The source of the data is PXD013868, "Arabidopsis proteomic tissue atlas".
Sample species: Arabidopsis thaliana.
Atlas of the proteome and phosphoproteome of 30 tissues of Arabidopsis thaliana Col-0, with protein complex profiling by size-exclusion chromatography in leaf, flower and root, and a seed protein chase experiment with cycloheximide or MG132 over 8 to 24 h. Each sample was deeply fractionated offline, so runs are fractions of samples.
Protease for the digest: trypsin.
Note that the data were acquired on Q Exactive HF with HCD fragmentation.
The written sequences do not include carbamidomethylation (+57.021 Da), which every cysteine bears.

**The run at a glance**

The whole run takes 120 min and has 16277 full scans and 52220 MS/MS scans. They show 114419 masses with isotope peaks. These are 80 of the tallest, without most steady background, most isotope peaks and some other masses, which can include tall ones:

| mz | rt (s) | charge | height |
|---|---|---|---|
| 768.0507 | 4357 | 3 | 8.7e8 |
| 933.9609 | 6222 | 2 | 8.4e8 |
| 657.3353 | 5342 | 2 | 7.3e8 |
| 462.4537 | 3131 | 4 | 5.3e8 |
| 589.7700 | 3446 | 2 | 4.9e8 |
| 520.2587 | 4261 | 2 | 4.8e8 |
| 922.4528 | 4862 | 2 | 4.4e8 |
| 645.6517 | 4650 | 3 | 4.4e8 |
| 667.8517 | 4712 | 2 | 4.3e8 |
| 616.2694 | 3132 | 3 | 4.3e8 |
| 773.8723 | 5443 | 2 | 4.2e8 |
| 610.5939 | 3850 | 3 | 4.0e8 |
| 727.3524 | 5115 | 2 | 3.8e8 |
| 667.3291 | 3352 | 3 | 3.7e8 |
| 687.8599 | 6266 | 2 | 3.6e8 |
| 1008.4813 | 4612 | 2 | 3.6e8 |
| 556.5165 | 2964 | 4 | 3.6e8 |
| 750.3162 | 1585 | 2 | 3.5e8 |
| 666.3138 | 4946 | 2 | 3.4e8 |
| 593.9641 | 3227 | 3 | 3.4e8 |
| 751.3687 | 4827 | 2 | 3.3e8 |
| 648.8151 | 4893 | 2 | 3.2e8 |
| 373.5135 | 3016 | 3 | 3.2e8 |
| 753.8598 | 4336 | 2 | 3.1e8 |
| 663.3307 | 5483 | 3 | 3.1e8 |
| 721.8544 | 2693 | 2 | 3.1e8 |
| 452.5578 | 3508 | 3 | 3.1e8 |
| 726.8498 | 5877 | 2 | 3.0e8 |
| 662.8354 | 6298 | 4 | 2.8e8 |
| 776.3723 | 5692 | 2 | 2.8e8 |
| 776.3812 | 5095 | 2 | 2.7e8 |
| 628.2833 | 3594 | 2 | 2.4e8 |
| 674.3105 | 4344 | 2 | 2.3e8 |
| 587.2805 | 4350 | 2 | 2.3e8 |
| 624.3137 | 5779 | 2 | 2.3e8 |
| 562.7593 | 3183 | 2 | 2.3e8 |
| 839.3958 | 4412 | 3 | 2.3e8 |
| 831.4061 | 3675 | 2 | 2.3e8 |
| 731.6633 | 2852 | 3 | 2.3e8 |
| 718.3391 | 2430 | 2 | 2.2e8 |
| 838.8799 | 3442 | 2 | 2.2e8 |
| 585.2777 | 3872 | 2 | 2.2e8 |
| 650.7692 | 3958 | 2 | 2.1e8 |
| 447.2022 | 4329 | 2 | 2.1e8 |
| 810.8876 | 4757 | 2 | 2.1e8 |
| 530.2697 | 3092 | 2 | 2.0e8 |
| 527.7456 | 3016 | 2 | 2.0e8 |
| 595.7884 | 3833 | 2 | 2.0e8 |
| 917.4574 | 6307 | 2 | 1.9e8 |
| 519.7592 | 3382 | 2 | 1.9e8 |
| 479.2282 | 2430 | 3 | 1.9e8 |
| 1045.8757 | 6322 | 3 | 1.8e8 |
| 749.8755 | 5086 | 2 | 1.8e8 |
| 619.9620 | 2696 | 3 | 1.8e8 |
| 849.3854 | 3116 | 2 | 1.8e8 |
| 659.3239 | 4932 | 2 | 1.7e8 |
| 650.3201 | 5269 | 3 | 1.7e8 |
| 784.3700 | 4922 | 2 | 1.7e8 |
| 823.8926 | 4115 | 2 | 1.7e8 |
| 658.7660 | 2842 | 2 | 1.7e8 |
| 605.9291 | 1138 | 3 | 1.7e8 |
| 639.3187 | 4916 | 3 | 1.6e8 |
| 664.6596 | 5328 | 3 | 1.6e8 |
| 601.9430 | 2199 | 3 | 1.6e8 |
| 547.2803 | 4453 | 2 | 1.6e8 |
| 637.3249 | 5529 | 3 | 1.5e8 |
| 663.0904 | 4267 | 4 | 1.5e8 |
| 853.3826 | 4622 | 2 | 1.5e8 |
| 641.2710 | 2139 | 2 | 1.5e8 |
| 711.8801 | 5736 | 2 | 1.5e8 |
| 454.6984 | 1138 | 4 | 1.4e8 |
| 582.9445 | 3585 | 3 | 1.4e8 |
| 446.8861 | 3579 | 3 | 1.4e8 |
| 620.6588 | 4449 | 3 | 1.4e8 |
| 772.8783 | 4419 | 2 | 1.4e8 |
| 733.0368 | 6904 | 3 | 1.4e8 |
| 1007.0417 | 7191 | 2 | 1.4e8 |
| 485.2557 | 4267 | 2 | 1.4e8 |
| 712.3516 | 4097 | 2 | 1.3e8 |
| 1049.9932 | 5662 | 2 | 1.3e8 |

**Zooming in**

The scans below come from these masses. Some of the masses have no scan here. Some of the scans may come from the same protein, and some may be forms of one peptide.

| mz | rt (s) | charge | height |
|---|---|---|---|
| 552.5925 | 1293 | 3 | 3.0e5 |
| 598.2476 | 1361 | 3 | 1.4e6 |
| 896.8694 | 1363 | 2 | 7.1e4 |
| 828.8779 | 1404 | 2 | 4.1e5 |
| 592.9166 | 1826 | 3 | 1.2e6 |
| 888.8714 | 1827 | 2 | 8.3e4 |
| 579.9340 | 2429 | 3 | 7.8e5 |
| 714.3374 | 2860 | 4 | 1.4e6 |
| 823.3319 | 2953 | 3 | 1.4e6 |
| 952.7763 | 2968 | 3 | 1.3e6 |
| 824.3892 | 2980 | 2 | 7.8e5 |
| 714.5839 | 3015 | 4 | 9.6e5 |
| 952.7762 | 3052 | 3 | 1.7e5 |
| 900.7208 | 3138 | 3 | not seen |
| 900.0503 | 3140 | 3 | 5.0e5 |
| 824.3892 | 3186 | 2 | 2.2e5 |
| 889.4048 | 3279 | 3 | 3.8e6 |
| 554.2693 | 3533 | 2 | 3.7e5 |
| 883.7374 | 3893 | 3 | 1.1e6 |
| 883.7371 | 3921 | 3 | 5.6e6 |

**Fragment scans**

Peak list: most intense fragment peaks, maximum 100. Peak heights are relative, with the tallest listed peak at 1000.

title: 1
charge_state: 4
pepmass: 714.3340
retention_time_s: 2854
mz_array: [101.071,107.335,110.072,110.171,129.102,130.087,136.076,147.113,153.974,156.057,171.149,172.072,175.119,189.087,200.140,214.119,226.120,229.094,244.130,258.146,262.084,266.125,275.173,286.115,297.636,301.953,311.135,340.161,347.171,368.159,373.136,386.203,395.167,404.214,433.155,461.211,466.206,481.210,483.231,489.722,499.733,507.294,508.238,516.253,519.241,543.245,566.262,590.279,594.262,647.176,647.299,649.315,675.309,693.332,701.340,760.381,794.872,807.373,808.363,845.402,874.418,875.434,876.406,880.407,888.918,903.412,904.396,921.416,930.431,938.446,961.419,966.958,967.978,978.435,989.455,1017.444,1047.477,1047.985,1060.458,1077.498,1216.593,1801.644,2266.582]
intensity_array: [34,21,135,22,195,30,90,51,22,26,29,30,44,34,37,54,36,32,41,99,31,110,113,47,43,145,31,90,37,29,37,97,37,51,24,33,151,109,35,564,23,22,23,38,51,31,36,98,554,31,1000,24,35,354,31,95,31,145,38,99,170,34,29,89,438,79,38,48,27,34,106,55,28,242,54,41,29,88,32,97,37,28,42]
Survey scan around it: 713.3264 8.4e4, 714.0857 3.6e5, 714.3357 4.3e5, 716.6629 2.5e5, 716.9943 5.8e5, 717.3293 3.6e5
Fragment annotation: 101.071 (immonium Q), 110.072 (immonium H), 129.102 (y1-H2O), 130.087 (y1-NH3), 147.113 (y1), 172.072 (int(NG)), 189.087 (int(ST)), 214.119 (int(VN)), 229.094 (int(NN)), 244.130 (int(DK)), 258.146 (y2-NH3), 266.125 (b2), 275.173 (y2), 286.115 (int(NNG)), 297.636 (b5++), 347.171 (b6++), 373.136 (int(DEQ)), 386.203 (y3-H2O), 395.167 (b3), 404.214 (y3), 433.155 (int(STED)), 461.211 (b8++), 466.206 (b4), 481.210 (b9-NH3++), 489.722 (b9++), 519.241 (y4), 590.279 (y5), 594.262 (b5), 647.299 (y6), 693.332 (b6), 760.381 (y7), 794.872 (y14++), 807.373 (b7), 845.402 (y15++), 874.418 (y8), 876.406 (b16++), 880.407 (y16-NH3++), 888.918 (y16++), 903.412 (b8-H2O), 904.396 (b8-NH3), 921.416 (b8), 938.446 (y17++), 961.419 (b9-NH3), 966.958 (y18++), 978.435 (b9), 989.455 (y9), 1047.477 (b19++), 1047.985 (b19++ isotope), 1077.498 (b10), 1216.593 (y11)
Sequences that fit: {"HQEAQVNNGVSTEDKNLDNIGADEQK selected as M+1": "99%"}
Protein: Transmembrane protein, putative (DUF1216) (At3g28770, Q9LH98)

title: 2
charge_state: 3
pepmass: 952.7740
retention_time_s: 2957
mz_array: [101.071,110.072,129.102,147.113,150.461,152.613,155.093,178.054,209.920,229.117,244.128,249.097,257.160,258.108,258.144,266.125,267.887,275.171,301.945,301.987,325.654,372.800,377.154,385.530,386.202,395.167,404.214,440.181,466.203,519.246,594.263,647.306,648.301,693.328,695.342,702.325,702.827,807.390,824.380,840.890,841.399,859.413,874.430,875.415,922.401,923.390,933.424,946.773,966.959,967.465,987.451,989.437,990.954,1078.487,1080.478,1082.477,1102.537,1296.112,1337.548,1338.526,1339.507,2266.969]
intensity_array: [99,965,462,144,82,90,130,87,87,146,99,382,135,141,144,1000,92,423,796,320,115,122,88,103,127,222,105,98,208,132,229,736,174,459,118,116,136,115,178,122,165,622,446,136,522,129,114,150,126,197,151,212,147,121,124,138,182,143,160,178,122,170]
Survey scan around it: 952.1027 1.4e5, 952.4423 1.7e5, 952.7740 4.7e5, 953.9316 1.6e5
Fragment annotation: 101.071 (immonium Q), 110.072 (immonium H), 129.102 (y1-H2O), 147.113 (y1), 229.117 (int(LD)), 244.128 (int(DK)), 249.097 (b2-NH3), 257.160 (y2-H2O), 258.108 (int(QE)), 258.144 (y2-NH3), 266.125 (b2), 275.171 (y2), 377.154 (b3-H2O), 386.202 (y3-H2O), 395.167 (b3), 404.214 (y3), 466.203 (b4), 519.246 (y4), 594.263 (b5), 647.306 (y6), 693.328 (b6), 874.430 (y8), 922.401 (b8), 933.424 (b17++), 966.959 (y18++), 967.465 (y18++ isotope), 990.954 (b18++), 1078.487 (b10), 1102.537 (y10)
Sequences that fit: {"HQEAQVNN(deam)GVSTEDKNLDNIGADEQK selected as M+2": "90%"}
Protein: Transmembrane protein, putative (DUF1216) (At3g28770, Q9LH98)

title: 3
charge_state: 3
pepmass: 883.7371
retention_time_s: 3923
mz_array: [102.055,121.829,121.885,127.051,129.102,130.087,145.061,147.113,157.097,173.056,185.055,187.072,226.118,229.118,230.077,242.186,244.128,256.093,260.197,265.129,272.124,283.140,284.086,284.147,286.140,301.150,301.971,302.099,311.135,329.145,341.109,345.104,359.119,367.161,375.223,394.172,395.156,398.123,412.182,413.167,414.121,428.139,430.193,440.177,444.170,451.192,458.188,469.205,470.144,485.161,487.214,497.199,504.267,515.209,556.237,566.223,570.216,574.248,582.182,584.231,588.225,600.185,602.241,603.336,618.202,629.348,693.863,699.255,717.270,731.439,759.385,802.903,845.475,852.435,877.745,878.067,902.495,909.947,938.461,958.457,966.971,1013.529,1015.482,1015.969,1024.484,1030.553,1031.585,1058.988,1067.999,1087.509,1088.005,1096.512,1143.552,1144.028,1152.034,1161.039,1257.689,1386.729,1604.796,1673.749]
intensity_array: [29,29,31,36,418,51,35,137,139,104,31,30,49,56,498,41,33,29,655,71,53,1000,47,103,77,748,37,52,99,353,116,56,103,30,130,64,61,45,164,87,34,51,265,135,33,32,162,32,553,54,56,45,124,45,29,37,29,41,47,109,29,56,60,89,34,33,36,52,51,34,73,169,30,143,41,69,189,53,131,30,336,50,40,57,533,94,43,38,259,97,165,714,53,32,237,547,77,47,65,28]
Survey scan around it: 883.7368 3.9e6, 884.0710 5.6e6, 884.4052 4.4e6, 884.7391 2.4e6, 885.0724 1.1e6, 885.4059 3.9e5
Fragment annotation: 102.055 (immonium E), 129.102 (y1-H2O), 130.087 (y1-NH3), 145.061 (a2), 147.113 (y1), 157.097 (int(GV)), 173.056 (b2), 187.072 (int(EG)), 229.118 (int(VE)), 230.077 (b3), 242.186 (y2-H2O), 260.197 (y2), 272.124 (int(DGV)), 286.140 (int(GVE)), 301.150 (a4), 311.135 (b4-H2O), 329.145 (b4), 345.104 (int(N(deam)GGD)), 375.223 (y3), 430.193 (a5), 440.177 (b5-H2O), 458.188 (b5), 487.214 (a6), 497.199 (b6-H2O), 504.267 (y4), 515.209 (b6), 574.248 (a7), 584.231 (b7-H2O), 602.241 (b7), 603.336 (y5), 629.348 (y11++), 693.863 (y12++), 699.255 (b8-H2O), 717.270 (b8), 759.385 (y13++), 802.903 (y14++), 845.475 (y7), 852.435 (y15++), 878.067 (parent-NH3+++), 902.495 (y8), 909.947 (y16++), 938.461 (y17++), 958.457 (y18-NH3++), 966.971 (y18++), 1013.529 (y9-NH3), 1015.482 (y19-H2O++), 1015.969 (y19-NH3++), 1024.484 (y19++), 1030.553 (y9), 1058.988 (y20-H2O++), 1067.999 (y20++), 1087.509 (y21-H2O++), 1088.005 (y21-NH3++), 1096.512 (y21++), 1152.034 (y22-H2O++), 1161.039 (y22++), 1257.689 (y11), 1386.729 (y12), 1604.796 (y14)
Sequences that fit: {"GDGVEGSN(deam)GGDVSMENLQGNKVEDLK": "99%"}
Protein: Transmembrane protein, putative (DUF1216) (At3g28770, Q9LH98)

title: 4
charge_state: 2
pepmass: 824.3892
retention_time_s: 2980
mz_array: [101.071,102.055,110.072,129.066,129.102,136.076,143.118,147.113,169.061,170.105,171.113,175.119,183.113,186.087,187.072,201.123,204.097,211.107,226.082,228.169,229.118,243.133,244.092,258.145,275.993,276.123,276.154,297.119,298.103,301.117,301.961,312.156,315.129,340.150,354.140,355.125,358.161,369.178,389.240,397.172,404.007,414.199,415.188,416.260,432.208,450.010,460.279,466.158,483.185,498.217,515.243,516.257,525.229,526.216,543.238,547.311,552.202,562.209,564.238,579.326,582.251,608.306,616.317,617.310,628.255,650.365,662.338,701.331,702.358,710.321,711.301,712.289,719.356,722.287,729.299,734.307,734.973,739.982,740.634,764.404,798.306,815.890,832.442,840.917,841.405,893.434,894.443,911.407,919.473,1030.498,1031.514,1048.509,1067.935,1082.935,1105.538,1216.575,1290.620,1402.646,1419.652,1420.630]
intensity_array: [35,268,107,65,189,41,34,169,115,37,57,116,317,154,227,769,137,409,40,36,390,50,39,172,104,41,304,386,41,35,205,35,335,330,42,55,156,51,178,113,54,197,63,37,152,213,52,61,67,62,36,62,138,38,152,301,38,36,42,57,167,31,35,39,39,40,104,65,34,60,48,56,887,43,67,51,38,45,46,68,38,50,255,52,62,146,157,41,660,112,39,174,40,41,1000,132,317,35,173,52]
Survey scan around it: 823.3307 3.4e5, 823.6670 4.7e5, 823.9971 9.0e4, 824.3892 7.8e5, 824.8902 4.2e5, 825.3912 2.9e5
Fragment annotation: 101.071 (immonium Q), 102.055 (a1), 129.102 (y1-H2O), 143.118 (int(IG-CO)), 147.113 (y1), 169.061 (int(EG-H2O)), 171.113 (int(IG)), 186.087 (int(GQ)), 187.072 (int(EG)), 201.123 (a2), 211.107 (b2-H2O), 229.118 (b2), 243.133 (int(IE)), 258.145 (y2-H2O), 276.154 (y2), 297.119 (int(EGQ-H2O)), 315.129 (int(EGQ)), 340.150 (b3-H2O), 358.161 (b3), 389.240 (y3), 397.172 (b4-H2O), 414.199 (int(VEGQ)), 415.188 (b4), 460.279 (y4), 515.243 (a5), 516.257 (y10-NH3++), 525.229 (b5-H2O), 526.216 (b5-NH3), 543.238 (b5), 547.311 (y5), 582.251 (b6-H2O), 608.306 (y12-H2O++), 617.310 (y12++), 662.338 (y6), 701.331 (y14-H2O++), 710.321 (y14++), 711.301 (b7-H2O), 712.289 (b7-NH3), 719.356 (y7), 729.299 (b7), 815.890 (parent-NH3++), 832.442 (y8), 911.407 (b9-H2O), 919.473 (y9), 1030.498 (y10-H2O), 1048.509 (y10), 1105.538 (y11), 1216.575 (y12-NH3), 1290.620 (y13), 1402.646 (y14-NH3), 1419.652 (y14)
Sequences that fit: {"EVEGQGESIGDSAIEK": "99%"}
Protein: Transmembrane protein, putative (DUF1216) (At3g28770, Q9LH98)

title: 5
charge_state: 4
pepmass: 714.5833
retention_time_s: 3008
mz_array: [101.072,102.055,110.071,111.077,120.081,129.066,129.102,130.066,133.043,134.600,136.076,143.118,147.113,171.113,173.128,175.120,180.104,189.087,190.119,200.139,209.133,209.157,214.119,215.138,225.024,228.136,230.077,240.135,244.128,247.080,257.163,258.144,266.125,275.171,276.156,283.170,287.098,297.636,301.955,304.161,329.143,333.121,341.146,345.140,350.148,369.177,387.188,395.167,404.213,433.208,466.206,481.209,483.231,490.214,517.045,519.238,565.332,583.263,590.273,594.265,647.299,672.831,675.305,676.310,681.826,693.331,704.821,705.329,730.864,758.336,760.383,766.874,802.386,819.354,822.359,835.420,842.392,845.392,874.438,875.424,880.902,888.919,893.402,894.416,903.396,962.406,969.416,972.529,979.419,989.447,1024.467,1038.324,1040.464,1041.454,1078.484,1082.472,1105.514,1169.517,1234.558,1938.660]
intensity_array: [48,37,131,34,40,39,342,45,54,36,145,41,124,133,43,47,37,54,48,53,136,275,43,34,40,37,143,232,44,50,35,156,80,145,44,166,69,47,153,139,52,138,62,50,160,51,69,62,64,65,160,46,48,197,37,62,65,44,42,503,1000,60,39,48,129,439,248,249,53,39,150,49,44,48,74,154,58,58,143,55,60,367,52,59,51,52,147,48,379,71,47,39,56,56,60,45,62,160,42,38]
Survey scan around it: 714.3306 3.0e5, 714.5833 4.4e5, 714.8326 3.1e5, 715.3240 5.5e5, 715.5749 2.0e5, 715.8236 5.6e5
Fragment annotation: 101.072 (immonium Q), 102.055 (immonium E), 110.071 (immonium H), 129.066 (int(GA)), 129.102 (y1-H2O), 143.118 (int(IG-CO)), 147.113 (y1), 171.113 (int(IG)), 189.087 (int(ST)), 200.139 (int(QV-CO)), 214.119 (int(VN)), 228.136 (int(QV)), 230.077 (int(NN(deam))), 244.128 (int(DK)), 258.144 (y2-NH3), 266.125 (b2), 275.171 (y2), 287.098 (int(NN(deam)G)), 297.636 (b5++), 329.143 (int(QEA)), 387.188 (y3-NH3), 395.167 (b3), 404.213 (y3), 466.206 (b4), 481.209 (b9-H2O++), 490.214 (b9++), 519.238 (y4), 583.263 (b11++), 590.273 (y5), 594.265 (b5), 647.299 (y6), 672.831 (y12++), 676.310 (b6-NH3), 693.331 (b6), 760.383 (y7), 845.392 (y15++), 874.438 (y8), 888.919 (y16++), 903.396 (b25+++), 962.406 (b9-NH3), 979.419 (b9), 989.447 (y9), 1024.467 (y19++), 1078.484 (b10)
Sequences that fit: {"HQEAQVNN(deam)GVSTEDKNLDNIGADEQK selected as M+1": "85%"}
Protein: Transmembrane protein, putative (DUF1216) (At3g28770, Q9LH98)

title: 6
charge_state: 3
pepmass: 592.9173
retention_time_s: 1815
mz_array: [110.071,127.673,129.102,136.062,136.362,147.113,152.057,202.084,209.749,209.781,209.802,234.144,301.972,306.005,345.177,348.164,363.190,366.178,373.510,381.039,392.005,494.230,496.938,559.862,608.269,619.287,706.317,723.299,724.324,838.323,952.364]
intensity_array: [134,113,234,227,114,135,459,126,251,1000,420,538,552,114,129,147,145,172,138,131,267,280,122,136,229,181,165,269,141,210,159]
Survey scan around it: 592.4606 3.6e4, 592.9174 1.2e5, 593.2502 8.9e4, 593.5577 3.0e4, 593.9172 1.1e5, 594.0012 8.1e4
Fragment annotation: 110.071 (immonium H), 129.102 (y1-H2O), 147.113 (y1), 234.144 (y2), 345.177 (y3-H2O), 348.164 (b3-H2O), 363.190 (y3), 366.178 (b3), 494.230 (y4), 608.269 (y5), 619.287 (b6-H2O), 706.317 (b7-H2O), 723.299 (y6), 724.324 (b7), 838.323 (y7), 952.364 (y8)
Sequences that fit: {"EVHVGDSTNDN(deam)NMESK": "85%", "EVHVGDSTNDNN(deam)MESK": "10%"}
Protein: Transmembrane protein, putative (DUF1216) (At3g28770, Q9LH98)

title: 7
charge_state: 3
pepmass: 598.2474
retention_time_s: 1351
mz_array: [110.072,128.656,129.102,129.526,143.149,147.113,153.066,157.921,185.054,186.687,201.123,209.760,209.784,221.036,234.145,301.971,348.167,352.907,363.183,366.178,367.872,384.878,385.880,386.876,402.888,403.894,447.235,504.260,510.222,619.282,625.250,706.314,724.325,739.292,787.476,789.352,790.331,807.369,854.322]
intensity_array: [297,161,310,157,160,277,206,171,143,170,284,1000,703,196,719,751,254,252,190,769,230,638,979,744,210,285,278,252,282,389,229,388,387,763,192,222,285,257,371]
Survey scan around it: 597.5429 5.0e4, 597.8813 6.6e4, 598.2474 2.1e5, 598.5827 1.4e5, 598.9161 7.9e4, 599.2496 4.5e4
Against scan 6, the neutral mass is about 15.99 Da heavier. Shared peaks include that scan's b3, b7, y1, y2 and y3. Shifted by that mass: scan 6's y4 to 510.222, y6 to 739.292, y7 to 854.322.
Fragment annotation: 110.072 (immonium H), 129.102 (y1-H2O), 147.113 (y1), 201.123 (a2), 234.145 (y2), 348.167 (b3-H2O), 363.183 (y3), 366.178 (b3), 447.235 (b4-H2O), 504.260 (b5-H2O), 510.222 (y4), 619.282 (b6-H2O), 625.250 (y5), 706.314 (b7-H2O), 724.325 (b7), 739.292 (y6), 807.369 (b8-H2O), 854.322 (y7)
Sequences that fit: {"EVHVGDSTNDNN(deam)M(ox)ESK": "90%", "EVHVGDSTNDN(deam)NM(ox)ESK": "5%"}
Protein: Transmembrane protein, putative (DUF1216) (At3g28770, Q9LH98)

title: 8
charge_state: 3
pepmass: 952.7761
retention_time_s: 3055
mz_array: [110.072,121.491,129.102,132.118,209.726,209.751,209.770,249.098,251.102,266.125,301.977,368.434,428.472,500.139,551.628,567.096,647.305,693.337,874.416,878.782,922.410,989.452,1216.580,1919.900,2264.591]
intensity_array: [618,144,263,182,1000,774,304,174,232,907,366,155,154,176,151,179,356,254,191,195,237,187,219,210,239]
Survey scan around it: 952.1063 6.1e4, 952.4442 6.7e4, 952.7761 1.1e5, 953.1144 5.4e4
Fragment annotation: 110.072 (immonium H), 129.102 (y1-H2O), 249.098 (b2-NH3), 266.125 (b2), 647.305 (y6), 693.337 (b6), 874.416 (y8), 922.410 (b8), 989.452 (y9), 1216.580 (y11)
Sequences that fit: {"HQEAQVNN(deam)GVSTEDKNLDNIGADEQK selected as M+2": "85%", "HQEAQVN(deam)NGVSTEDKNLDNIGADEQK selected as M+2": "5%"}
Protein: Transmembrane protein, putative (DUF1216) (At3g28770, Q9LH98)

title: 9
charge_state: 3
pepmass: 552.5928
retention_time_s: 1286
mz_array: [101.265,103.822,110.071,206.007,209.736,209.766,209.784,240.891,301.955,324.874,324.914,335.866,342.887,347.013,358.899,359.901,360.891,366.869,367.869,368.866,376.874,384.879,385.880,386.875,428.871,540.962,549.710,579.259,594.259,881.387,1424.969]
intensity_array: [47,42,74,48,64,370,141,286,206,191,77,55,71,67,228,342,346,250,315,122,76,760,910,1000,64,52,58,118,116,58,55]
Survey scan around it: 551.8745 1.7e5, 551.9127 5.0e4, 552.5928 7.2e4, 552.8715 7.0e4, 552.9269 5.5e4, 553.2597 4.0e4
Fragment annotation: 110.071 (immonium H), 579.259 (y5), 594.259 (b5)
Sequences that fit: {"HQEAQVNNGVSTEDK": "60%"}
Protein: Transmembrane protein, putative (DUF1216) (At3g28770, Q9LH98), if the peptide is right

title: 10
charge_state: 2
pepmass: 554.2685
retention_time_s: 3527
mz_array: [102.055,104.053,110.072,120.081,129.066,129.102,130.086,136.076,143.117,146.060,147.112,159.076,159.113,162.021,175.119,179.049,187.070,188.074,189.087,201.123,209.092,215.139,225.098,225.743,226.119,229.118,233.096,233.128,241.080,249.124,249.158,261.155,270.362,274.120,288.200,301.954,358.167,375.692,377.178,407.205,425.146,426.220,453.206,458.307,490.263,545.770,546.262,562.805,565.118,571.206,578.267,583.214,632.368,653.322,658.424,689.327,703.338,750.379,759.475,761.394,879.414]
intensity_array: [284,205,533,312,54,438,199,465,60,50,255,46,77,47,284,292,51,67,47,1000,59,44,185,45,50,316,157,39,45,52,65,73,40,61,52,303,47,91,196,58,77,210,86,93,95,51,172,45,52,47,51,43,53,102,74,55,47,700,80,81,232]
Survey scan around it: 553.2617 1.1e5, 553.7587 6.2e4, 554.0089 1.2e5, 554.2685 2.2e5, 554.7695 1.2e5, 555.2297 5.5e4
Fragment annotation: 102.055 (immonium E), 136.076 (immonium Y), 175.119 (y1), 201.123 (a2), 229.118 (b2), 375.692 (y6++), 377.178 (y3), 490.263 (y4), 653.322 (y5), 750.379 (y6), 879.414 (y7)
Sequences that fit: {"DIEPYISDR": "99%"}
Protein: Transmembrane protein, putative (DUF1216) (At3g28770, Q9LH98)

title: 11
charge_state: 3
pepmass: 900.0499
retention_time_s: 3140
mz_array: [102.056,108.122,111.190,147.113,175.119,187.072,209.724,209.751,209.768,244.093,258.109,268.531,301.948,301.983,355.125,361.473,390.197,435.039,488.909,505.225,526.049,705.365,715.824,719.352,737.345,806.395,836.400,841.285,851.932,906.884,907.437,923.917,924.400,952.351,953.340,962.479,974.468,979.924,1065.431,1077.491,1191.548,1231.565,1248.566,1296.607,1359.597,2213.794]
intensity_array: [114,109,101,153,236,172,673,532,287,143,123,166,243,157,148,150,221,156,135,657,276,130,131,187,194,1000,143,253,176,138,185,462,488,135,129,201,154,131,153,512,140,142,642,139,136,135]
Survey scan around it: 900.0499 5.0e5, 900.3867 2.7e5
Fragment annotation: 102.056 (immonium E), 147.113 (y1), 258.109 (int(GEA)), 390.197 (y3), 505.225 (y4), 715.824 (y14-NH3++), 719.352 (y6), 806.395 (y7), 962.479 (y9), 1077.491 (y10), 1191.548 (y11), 1248.566 (y12), 1359.597 (y13-NH3)
Sequences that fit: {"NDGSSM(ox)TENLGEAQGNN(deam)GVSTIDNEK": "85%"}
Protein: Transmembrane protein, putative (DUF1216) (At3g28770, Q9LH98)

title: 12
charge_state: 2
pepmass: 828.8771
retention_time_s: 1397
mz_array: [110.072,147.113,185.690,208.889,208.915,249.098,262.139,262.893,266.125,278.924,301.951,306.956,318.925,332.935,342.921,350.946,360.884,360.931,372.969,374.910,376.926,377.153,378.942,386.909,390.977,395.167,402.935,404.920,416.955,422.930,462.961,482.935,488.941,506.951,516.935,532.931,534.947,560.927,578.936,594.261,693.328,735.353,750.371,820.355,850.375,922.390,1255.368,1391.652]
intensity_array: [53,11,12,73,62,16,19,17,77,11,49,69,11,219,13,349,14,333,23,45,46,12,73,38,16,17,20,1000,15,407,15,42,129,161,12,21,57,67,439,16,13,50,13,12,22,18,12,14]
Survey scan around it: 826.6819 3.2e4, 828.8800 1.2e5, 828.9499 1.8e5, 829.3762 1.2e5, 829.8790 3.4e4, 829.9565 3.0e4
Fragment annotation: 110.072 (immonium H), 147.113 (y1), 249.098 (b2-NH3), 262.139 (y2), 266.125 (b2), 377.153 (b3-H2O), 395.167 (b3), 594.261 (b5), 693.328 (b6), 735.353 (y7), 820.355 (parent-NH3++), 850.375 (y8), 922.390 (b8)
Sequences that fit: {"HQEAQVNN(deam)GVSTEDK": "90%"}
Protein: Transmembrane protein, putative (DUF1216) (At3g28770, Q9LH98)

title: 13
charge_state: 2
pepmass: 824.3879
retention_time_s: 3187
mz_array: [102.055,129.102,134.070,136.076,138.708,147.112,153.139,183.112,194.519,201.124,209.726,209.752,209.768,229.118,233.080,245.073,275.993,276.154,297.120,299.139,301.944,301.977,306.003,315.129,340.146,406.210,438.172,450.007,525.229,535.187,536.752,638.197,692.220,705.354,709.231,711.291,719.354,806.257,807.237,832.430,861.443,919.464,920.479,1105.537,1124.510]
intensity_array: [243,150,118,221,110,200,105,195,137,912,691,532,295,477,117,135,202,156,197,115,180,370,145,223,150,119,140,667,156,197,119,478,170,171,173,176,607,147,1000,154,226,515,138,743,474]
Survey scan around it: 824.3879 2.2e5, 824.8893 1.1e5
The same precursor as scan 4, but 3 min later. Recurring here: scan 4's b2, y1, y2, y7, y8, y9 and y11.
Fragment annotation: 102.055 (a1), 129.102 (y1-H2O), 147.112 (y1), 201.124 (a2), 229.118 (b2), 276.154 (y2), 297.120 (int(EGQ-H2O)), 315.129 (int(EGQ)), 340.146 (b3-H2O), 525.229 (b5-H2O), 711.291 (b7-H2O), 719.354 (y7), 832.430 (y8), 919.464 (y9), 1105.537 (y11)
Sequences that fit: {"EVEGQGESIGDSAIEK": "90%"}
Protein: Transmembrane protein, putative (DUF1216) (At3g28770, Q9LH98)

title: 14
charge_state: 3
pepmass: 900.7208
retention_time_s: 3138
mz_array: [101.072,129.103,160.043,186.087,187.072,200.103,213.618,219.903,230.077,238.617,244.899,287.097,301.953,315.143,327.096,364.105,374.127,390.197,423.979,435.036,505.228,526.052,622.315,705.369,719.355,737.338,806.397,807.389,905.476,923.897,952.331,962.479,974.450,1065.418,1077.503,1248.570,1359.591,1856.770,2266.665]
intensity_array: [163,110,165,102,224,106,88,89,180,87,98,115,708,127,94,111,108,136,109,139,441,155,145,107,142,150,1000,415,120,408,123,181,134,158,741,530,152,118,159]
Fragment annotation: 101.072 (immonium Q), 129.103 (y1-H2O), 186.087 (int(QG)), 187.072 (int(GE)), 200.103 (int(AQ)), 230.077 (b2), 287.097 (b3), 374.127 (b4), 390.197 (y3), 505.228 (y4), 719.355 (y6), 806.397 (y7), 952.331 (b9), 962.479 (y9), 1065.418 (b10), 1077.503 (y10), 1248.570 (y12), 1359.591 (y13-NH3)
Sequences that fit: {"NDGSSM(ox)TENLGEAQGNN(deam)GVSTIDNEK selected as M+2": "90%"}
Protein: Transmembrane protein, putative (DUF1216) (At3g28770, Q9LH98)

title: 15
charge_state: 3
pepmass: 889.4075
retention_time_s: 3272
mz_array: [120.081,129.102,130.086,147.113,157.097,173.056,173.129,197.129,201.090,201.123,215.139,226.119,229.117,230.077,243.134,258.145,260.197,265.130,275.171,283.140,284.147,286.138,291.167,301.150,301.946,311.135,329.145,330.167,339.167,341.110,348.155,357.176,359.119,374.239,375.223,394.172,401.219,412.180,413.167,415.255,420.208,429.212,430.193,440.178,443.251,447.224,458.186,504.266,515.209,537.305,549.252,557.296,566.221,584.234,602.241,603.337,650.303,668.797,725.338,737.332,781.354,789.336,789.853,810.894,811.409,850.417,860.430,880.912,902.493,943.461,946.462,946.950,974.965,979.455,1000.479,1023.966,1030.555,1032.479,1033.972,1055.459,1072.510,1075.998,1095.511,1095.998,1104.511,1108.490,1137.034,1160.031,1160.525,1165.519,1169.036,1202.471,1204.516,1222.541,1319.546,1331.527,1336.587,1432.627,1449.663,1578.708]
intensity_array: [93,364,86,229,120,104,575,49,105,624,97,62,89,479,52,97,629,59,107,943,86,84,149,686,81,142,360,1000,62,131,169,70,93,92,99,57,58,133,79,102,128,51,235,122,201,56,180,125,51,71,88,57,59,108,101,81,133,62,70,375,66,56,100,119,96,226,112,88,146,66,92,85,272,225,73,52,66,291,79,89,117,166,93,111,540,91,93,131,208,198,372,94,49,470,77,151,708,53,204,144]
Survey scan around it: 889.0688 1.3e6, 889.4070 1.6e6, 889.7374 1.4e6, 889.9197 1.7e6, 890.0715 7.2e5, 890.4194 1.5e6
Fragment annotation: 129.102 (y1-H2O), 130.086 (y1-NH3), 147.113 (y1), 173.056 (b2), 230.077 (b3), 260.197 (y2), 286.138 (int(GVE)), 301.150 (a4), 311.135 (b4-H2O), 329.145 (b4), 339.167 (int(ENL-H2O)), 357.176 (int(ENL)), 375.223 (y3), 430.193 (a5), 440.178 (b5-H2O), 458.186 (b5), 504.266 (y4), 515.209 (b6), 584.234 (b7-H2O), 602.241 (b7), 603.337 (y5), 810.894 (y14++), 860.430 (y15++), 902.493 (y8), 946.462 (y17++), 974.965 (y18++), 1000.479 (y19-CH4SO++), 1023.966 (y19-NH3++), 1030.555 (y9), 1032.479 (y19++), 1072.510 (y21-CH4SO++), 1075.998 (y20++), 1095.511 (y21-H2O++), 1095.998 (y21-NH3++), 1104.511 (y21++), 1137.034 (y22-CH4SO++), 1160.031 (y22-H2O++), 1160.525 (y22-NH3++), 1169.036 (y22++)
Sequences that fit: {"GDGVEGSN(deam)GGDVSM(ox)ENLQGNKVEDLK selected as M+1": "90%"}
Protein: Transmembrane protein, putative (DUF1216) (At3g28770, Q9LH98)

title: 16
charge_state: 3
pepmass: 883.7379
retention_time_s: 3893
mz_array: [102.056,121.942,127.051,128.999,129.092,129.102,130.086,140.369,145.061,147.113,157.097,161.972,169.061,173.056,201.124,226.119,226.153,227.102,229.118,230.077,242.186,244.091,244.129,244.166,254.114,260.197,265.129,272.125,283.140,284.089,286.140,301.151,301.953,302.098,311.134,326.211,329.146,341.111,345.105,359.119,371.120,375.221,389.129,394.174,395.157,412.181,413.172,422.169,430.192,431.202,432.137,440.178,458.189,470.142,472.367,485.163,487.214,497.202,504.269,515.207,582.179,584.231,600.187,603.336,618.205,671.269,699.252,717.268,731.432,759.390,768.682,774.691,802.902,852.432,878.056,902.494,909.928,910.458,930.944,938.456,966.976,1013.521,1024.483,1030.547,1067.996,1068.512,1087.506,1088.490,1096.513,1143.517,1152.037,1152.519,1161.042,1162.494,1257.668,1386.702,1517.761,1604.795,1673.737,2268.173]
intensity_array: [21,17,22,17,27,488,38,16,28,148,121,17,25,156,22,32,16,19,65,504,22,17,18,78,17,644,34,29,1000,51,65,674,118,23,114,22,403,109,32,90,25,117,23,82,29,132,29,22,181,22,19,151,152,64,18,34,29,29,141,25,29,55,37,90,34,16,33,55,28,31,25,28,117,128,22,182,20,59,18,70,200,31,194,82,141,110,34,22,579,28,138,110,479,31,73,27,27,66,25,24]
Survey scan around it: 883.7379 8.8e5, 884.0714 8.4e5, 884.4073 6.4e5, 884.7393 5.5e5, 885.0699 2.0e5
Same precursor as scan 3. Recurring here: scan 3's y14++, y15++, y17++, y18++, y19++, y20++, y21++ and y22++.
Fragment annotation: 102.056 (immonium E), 129.102 (y1-H2O), 130.086 (y1-NH3), 145.061 (a2), 147.113 (y1), 157.097 (int(GV)), 173.056 (b2), 201.124 (int(VE-CO)), 229.118 (int(VE)), 230.077 (b3), 242.186 (y2-H2O), 244.091 (int(EN)), 260.197 (y2), 272.125 (int(DGV)), 286.140 (int(GVE)), 301.151 (a4), 311.134 (b4-H2O), 329.146 (b4), 345.105 (int(N(deam)GGD)), 375.221 (y3), 389.129 (int(EGSN(deam))), 430.192 (a5), 440.178 (b5-H2O), 458.189 (b5), 487.214 (a6), 497.202 (b6-H2O), 504.269 (y4), 515.207 (b6), 584.231 (b7-H2O), 603.336 (y5), 699.252 (b8-H2O), 717.268 (b8), 731.432 (y6), 759.390 (y13++), 802.902 (y14++), 852.432 (y15++), 878.056 (parent-NH3+++), 902.494 (y8), 938.456 (y17++), 966.976 (y18++), 1013.521 (y9-NH3), 1024.483 (y19++), 1030.547 (y9), 1067.996 (y20++), 1087.506 (y21-H2O++), 1096.513 (y21++), 1152.037 (y22-H2O++), 1152.519 (y22-NH3++), 1161.042 (y22++), 1257.668 (y11), 1386.702 (y12), 1517.761 (y13), 1604.795 (y14)
Sequences that fit: {"GDGVEGSN(deam)GGDVSMENLQGNKVEDLK": "99%"}
Protein: Transmembrane protein, putative (DUF1216) (At3g28770, Q9LH98)

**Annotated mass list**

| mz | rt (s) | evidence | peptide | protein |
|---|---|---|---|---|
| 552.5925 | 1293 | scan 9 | HQEAQVNNGVSTEDK (uncertain) | Transmembrane protein, putative (DUF1216) (Q9LH98), if the peptide is right |
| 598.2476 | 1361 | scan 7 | EVHVGDSTNDNN(deam)M(ox)ESK (site uncertain) | Transmembrane protein, putative (DUF1216) (Q9LH98) |
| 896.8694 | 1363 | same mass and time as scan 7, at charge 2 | EVHVGDSTNDNN(deam)M(ox)ESK (site uncertain) | Transmembrane protein, putative (DUF1216) (Q9LH98) |
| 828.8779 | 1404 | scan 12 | HQEAQVNN(deam)GVSTEDK | Transmembrane protein, putative (DUF1216) (Q9LH98) |
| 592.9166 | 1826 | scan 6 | EVHVGDSTNDN(deam)NMESK (site uncertain) | Transmembrane protein, putative (DUF1216) (Q9LH98) |
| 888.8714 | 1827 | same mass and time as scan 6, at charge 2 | EVHVGDSTNDN(deam)NMESK (site uncertain) | Transmembrane protein, putative (DUF1216) (Q9LH98) |
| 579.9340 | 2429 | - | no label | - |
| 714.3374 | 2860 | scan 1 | HQEAQVNNGVSTEDKNLDNIGADEQK selected as M+1 | Transmembrane protein, putative (DUF1216) (Q9LH98) |
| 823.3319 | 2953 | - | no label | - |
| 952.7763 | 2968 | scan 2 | HQEAQVNN(deam)GVSTEDKNLDNIGADEQK selected as M+2 | Transmembrane protein, putative (DUF1216) (Q9LH98) |
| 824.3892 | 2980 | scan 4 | EVEGQGESIGDSAIEK | Transmembrane protein, putative (DUF1216) (Q9LH98) |
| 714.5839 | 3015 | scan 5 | HQEAQVNN(deam)GVSTEDKNLDNIGADEQK selected as M+1 | Transmembrane protein, putative (DUF1216) (Q9LH98) |
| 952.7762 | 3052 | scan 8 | HQEAQVNN(deam)GVSTEDKNLDNIGADEQK selected as M+2 | Transmembrane protein, putative (DUF1216) (Q9LH98) |
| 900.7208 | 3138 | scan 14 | NDGSSM(ox)TENLGEAQGNN(deam)GVSTIDNEK selected as M+2 | Transmembrane protein, putative (DUF1216) (Q9LH98) |
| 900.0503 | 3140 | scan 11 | NDGSSM(ox)TENLGEAQGNN(deam)GVSTIDNEK | Transmembrane protein, putative (DUF1216) (Q9LH98) |
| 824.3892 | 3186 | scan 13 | EVEGQGESIGDSAIEK | Transmembrane protein, putative (DUF1216) (Q9LH98) |
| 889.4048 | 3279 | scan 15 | GDGVEGSN(deam)GGDVSM(ox)ENLQGNKVEDLK selected as M+1 | Transmembrane protein, putative (DUF1216) (Q9LH98) |
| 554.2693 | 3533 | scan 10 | DIEPYISDR | Transmembrane protein, putative (DUF1216) (Q9LH98) |
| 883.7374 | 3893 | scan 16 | GDGVEGSN(deam)GGDVSMENLQGNKVEDLK | Transmembrane protein, putative (DUF1216) (Q9LH98) |
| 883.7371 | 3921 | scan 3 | GDGVEGSN(deam)GGDVSMENLQGNKVEDLK | Transmembrane protein, putative (DUF1216) (Q9LH98) |

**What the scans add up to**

- Scans 1, 2, 3, 4, 5, 6, 7, 8, 10, 11, 12, 13, 14, 15 and 16: 7 peptides of Transmembrane protein, putative (DUF1216) (At3g28770, Q9LH98). These scans cover residues 37-45, 225-250, 276-291, 308-333, 541-566 and 661-676 of its 2081 residues. Scan 9 may belong here too.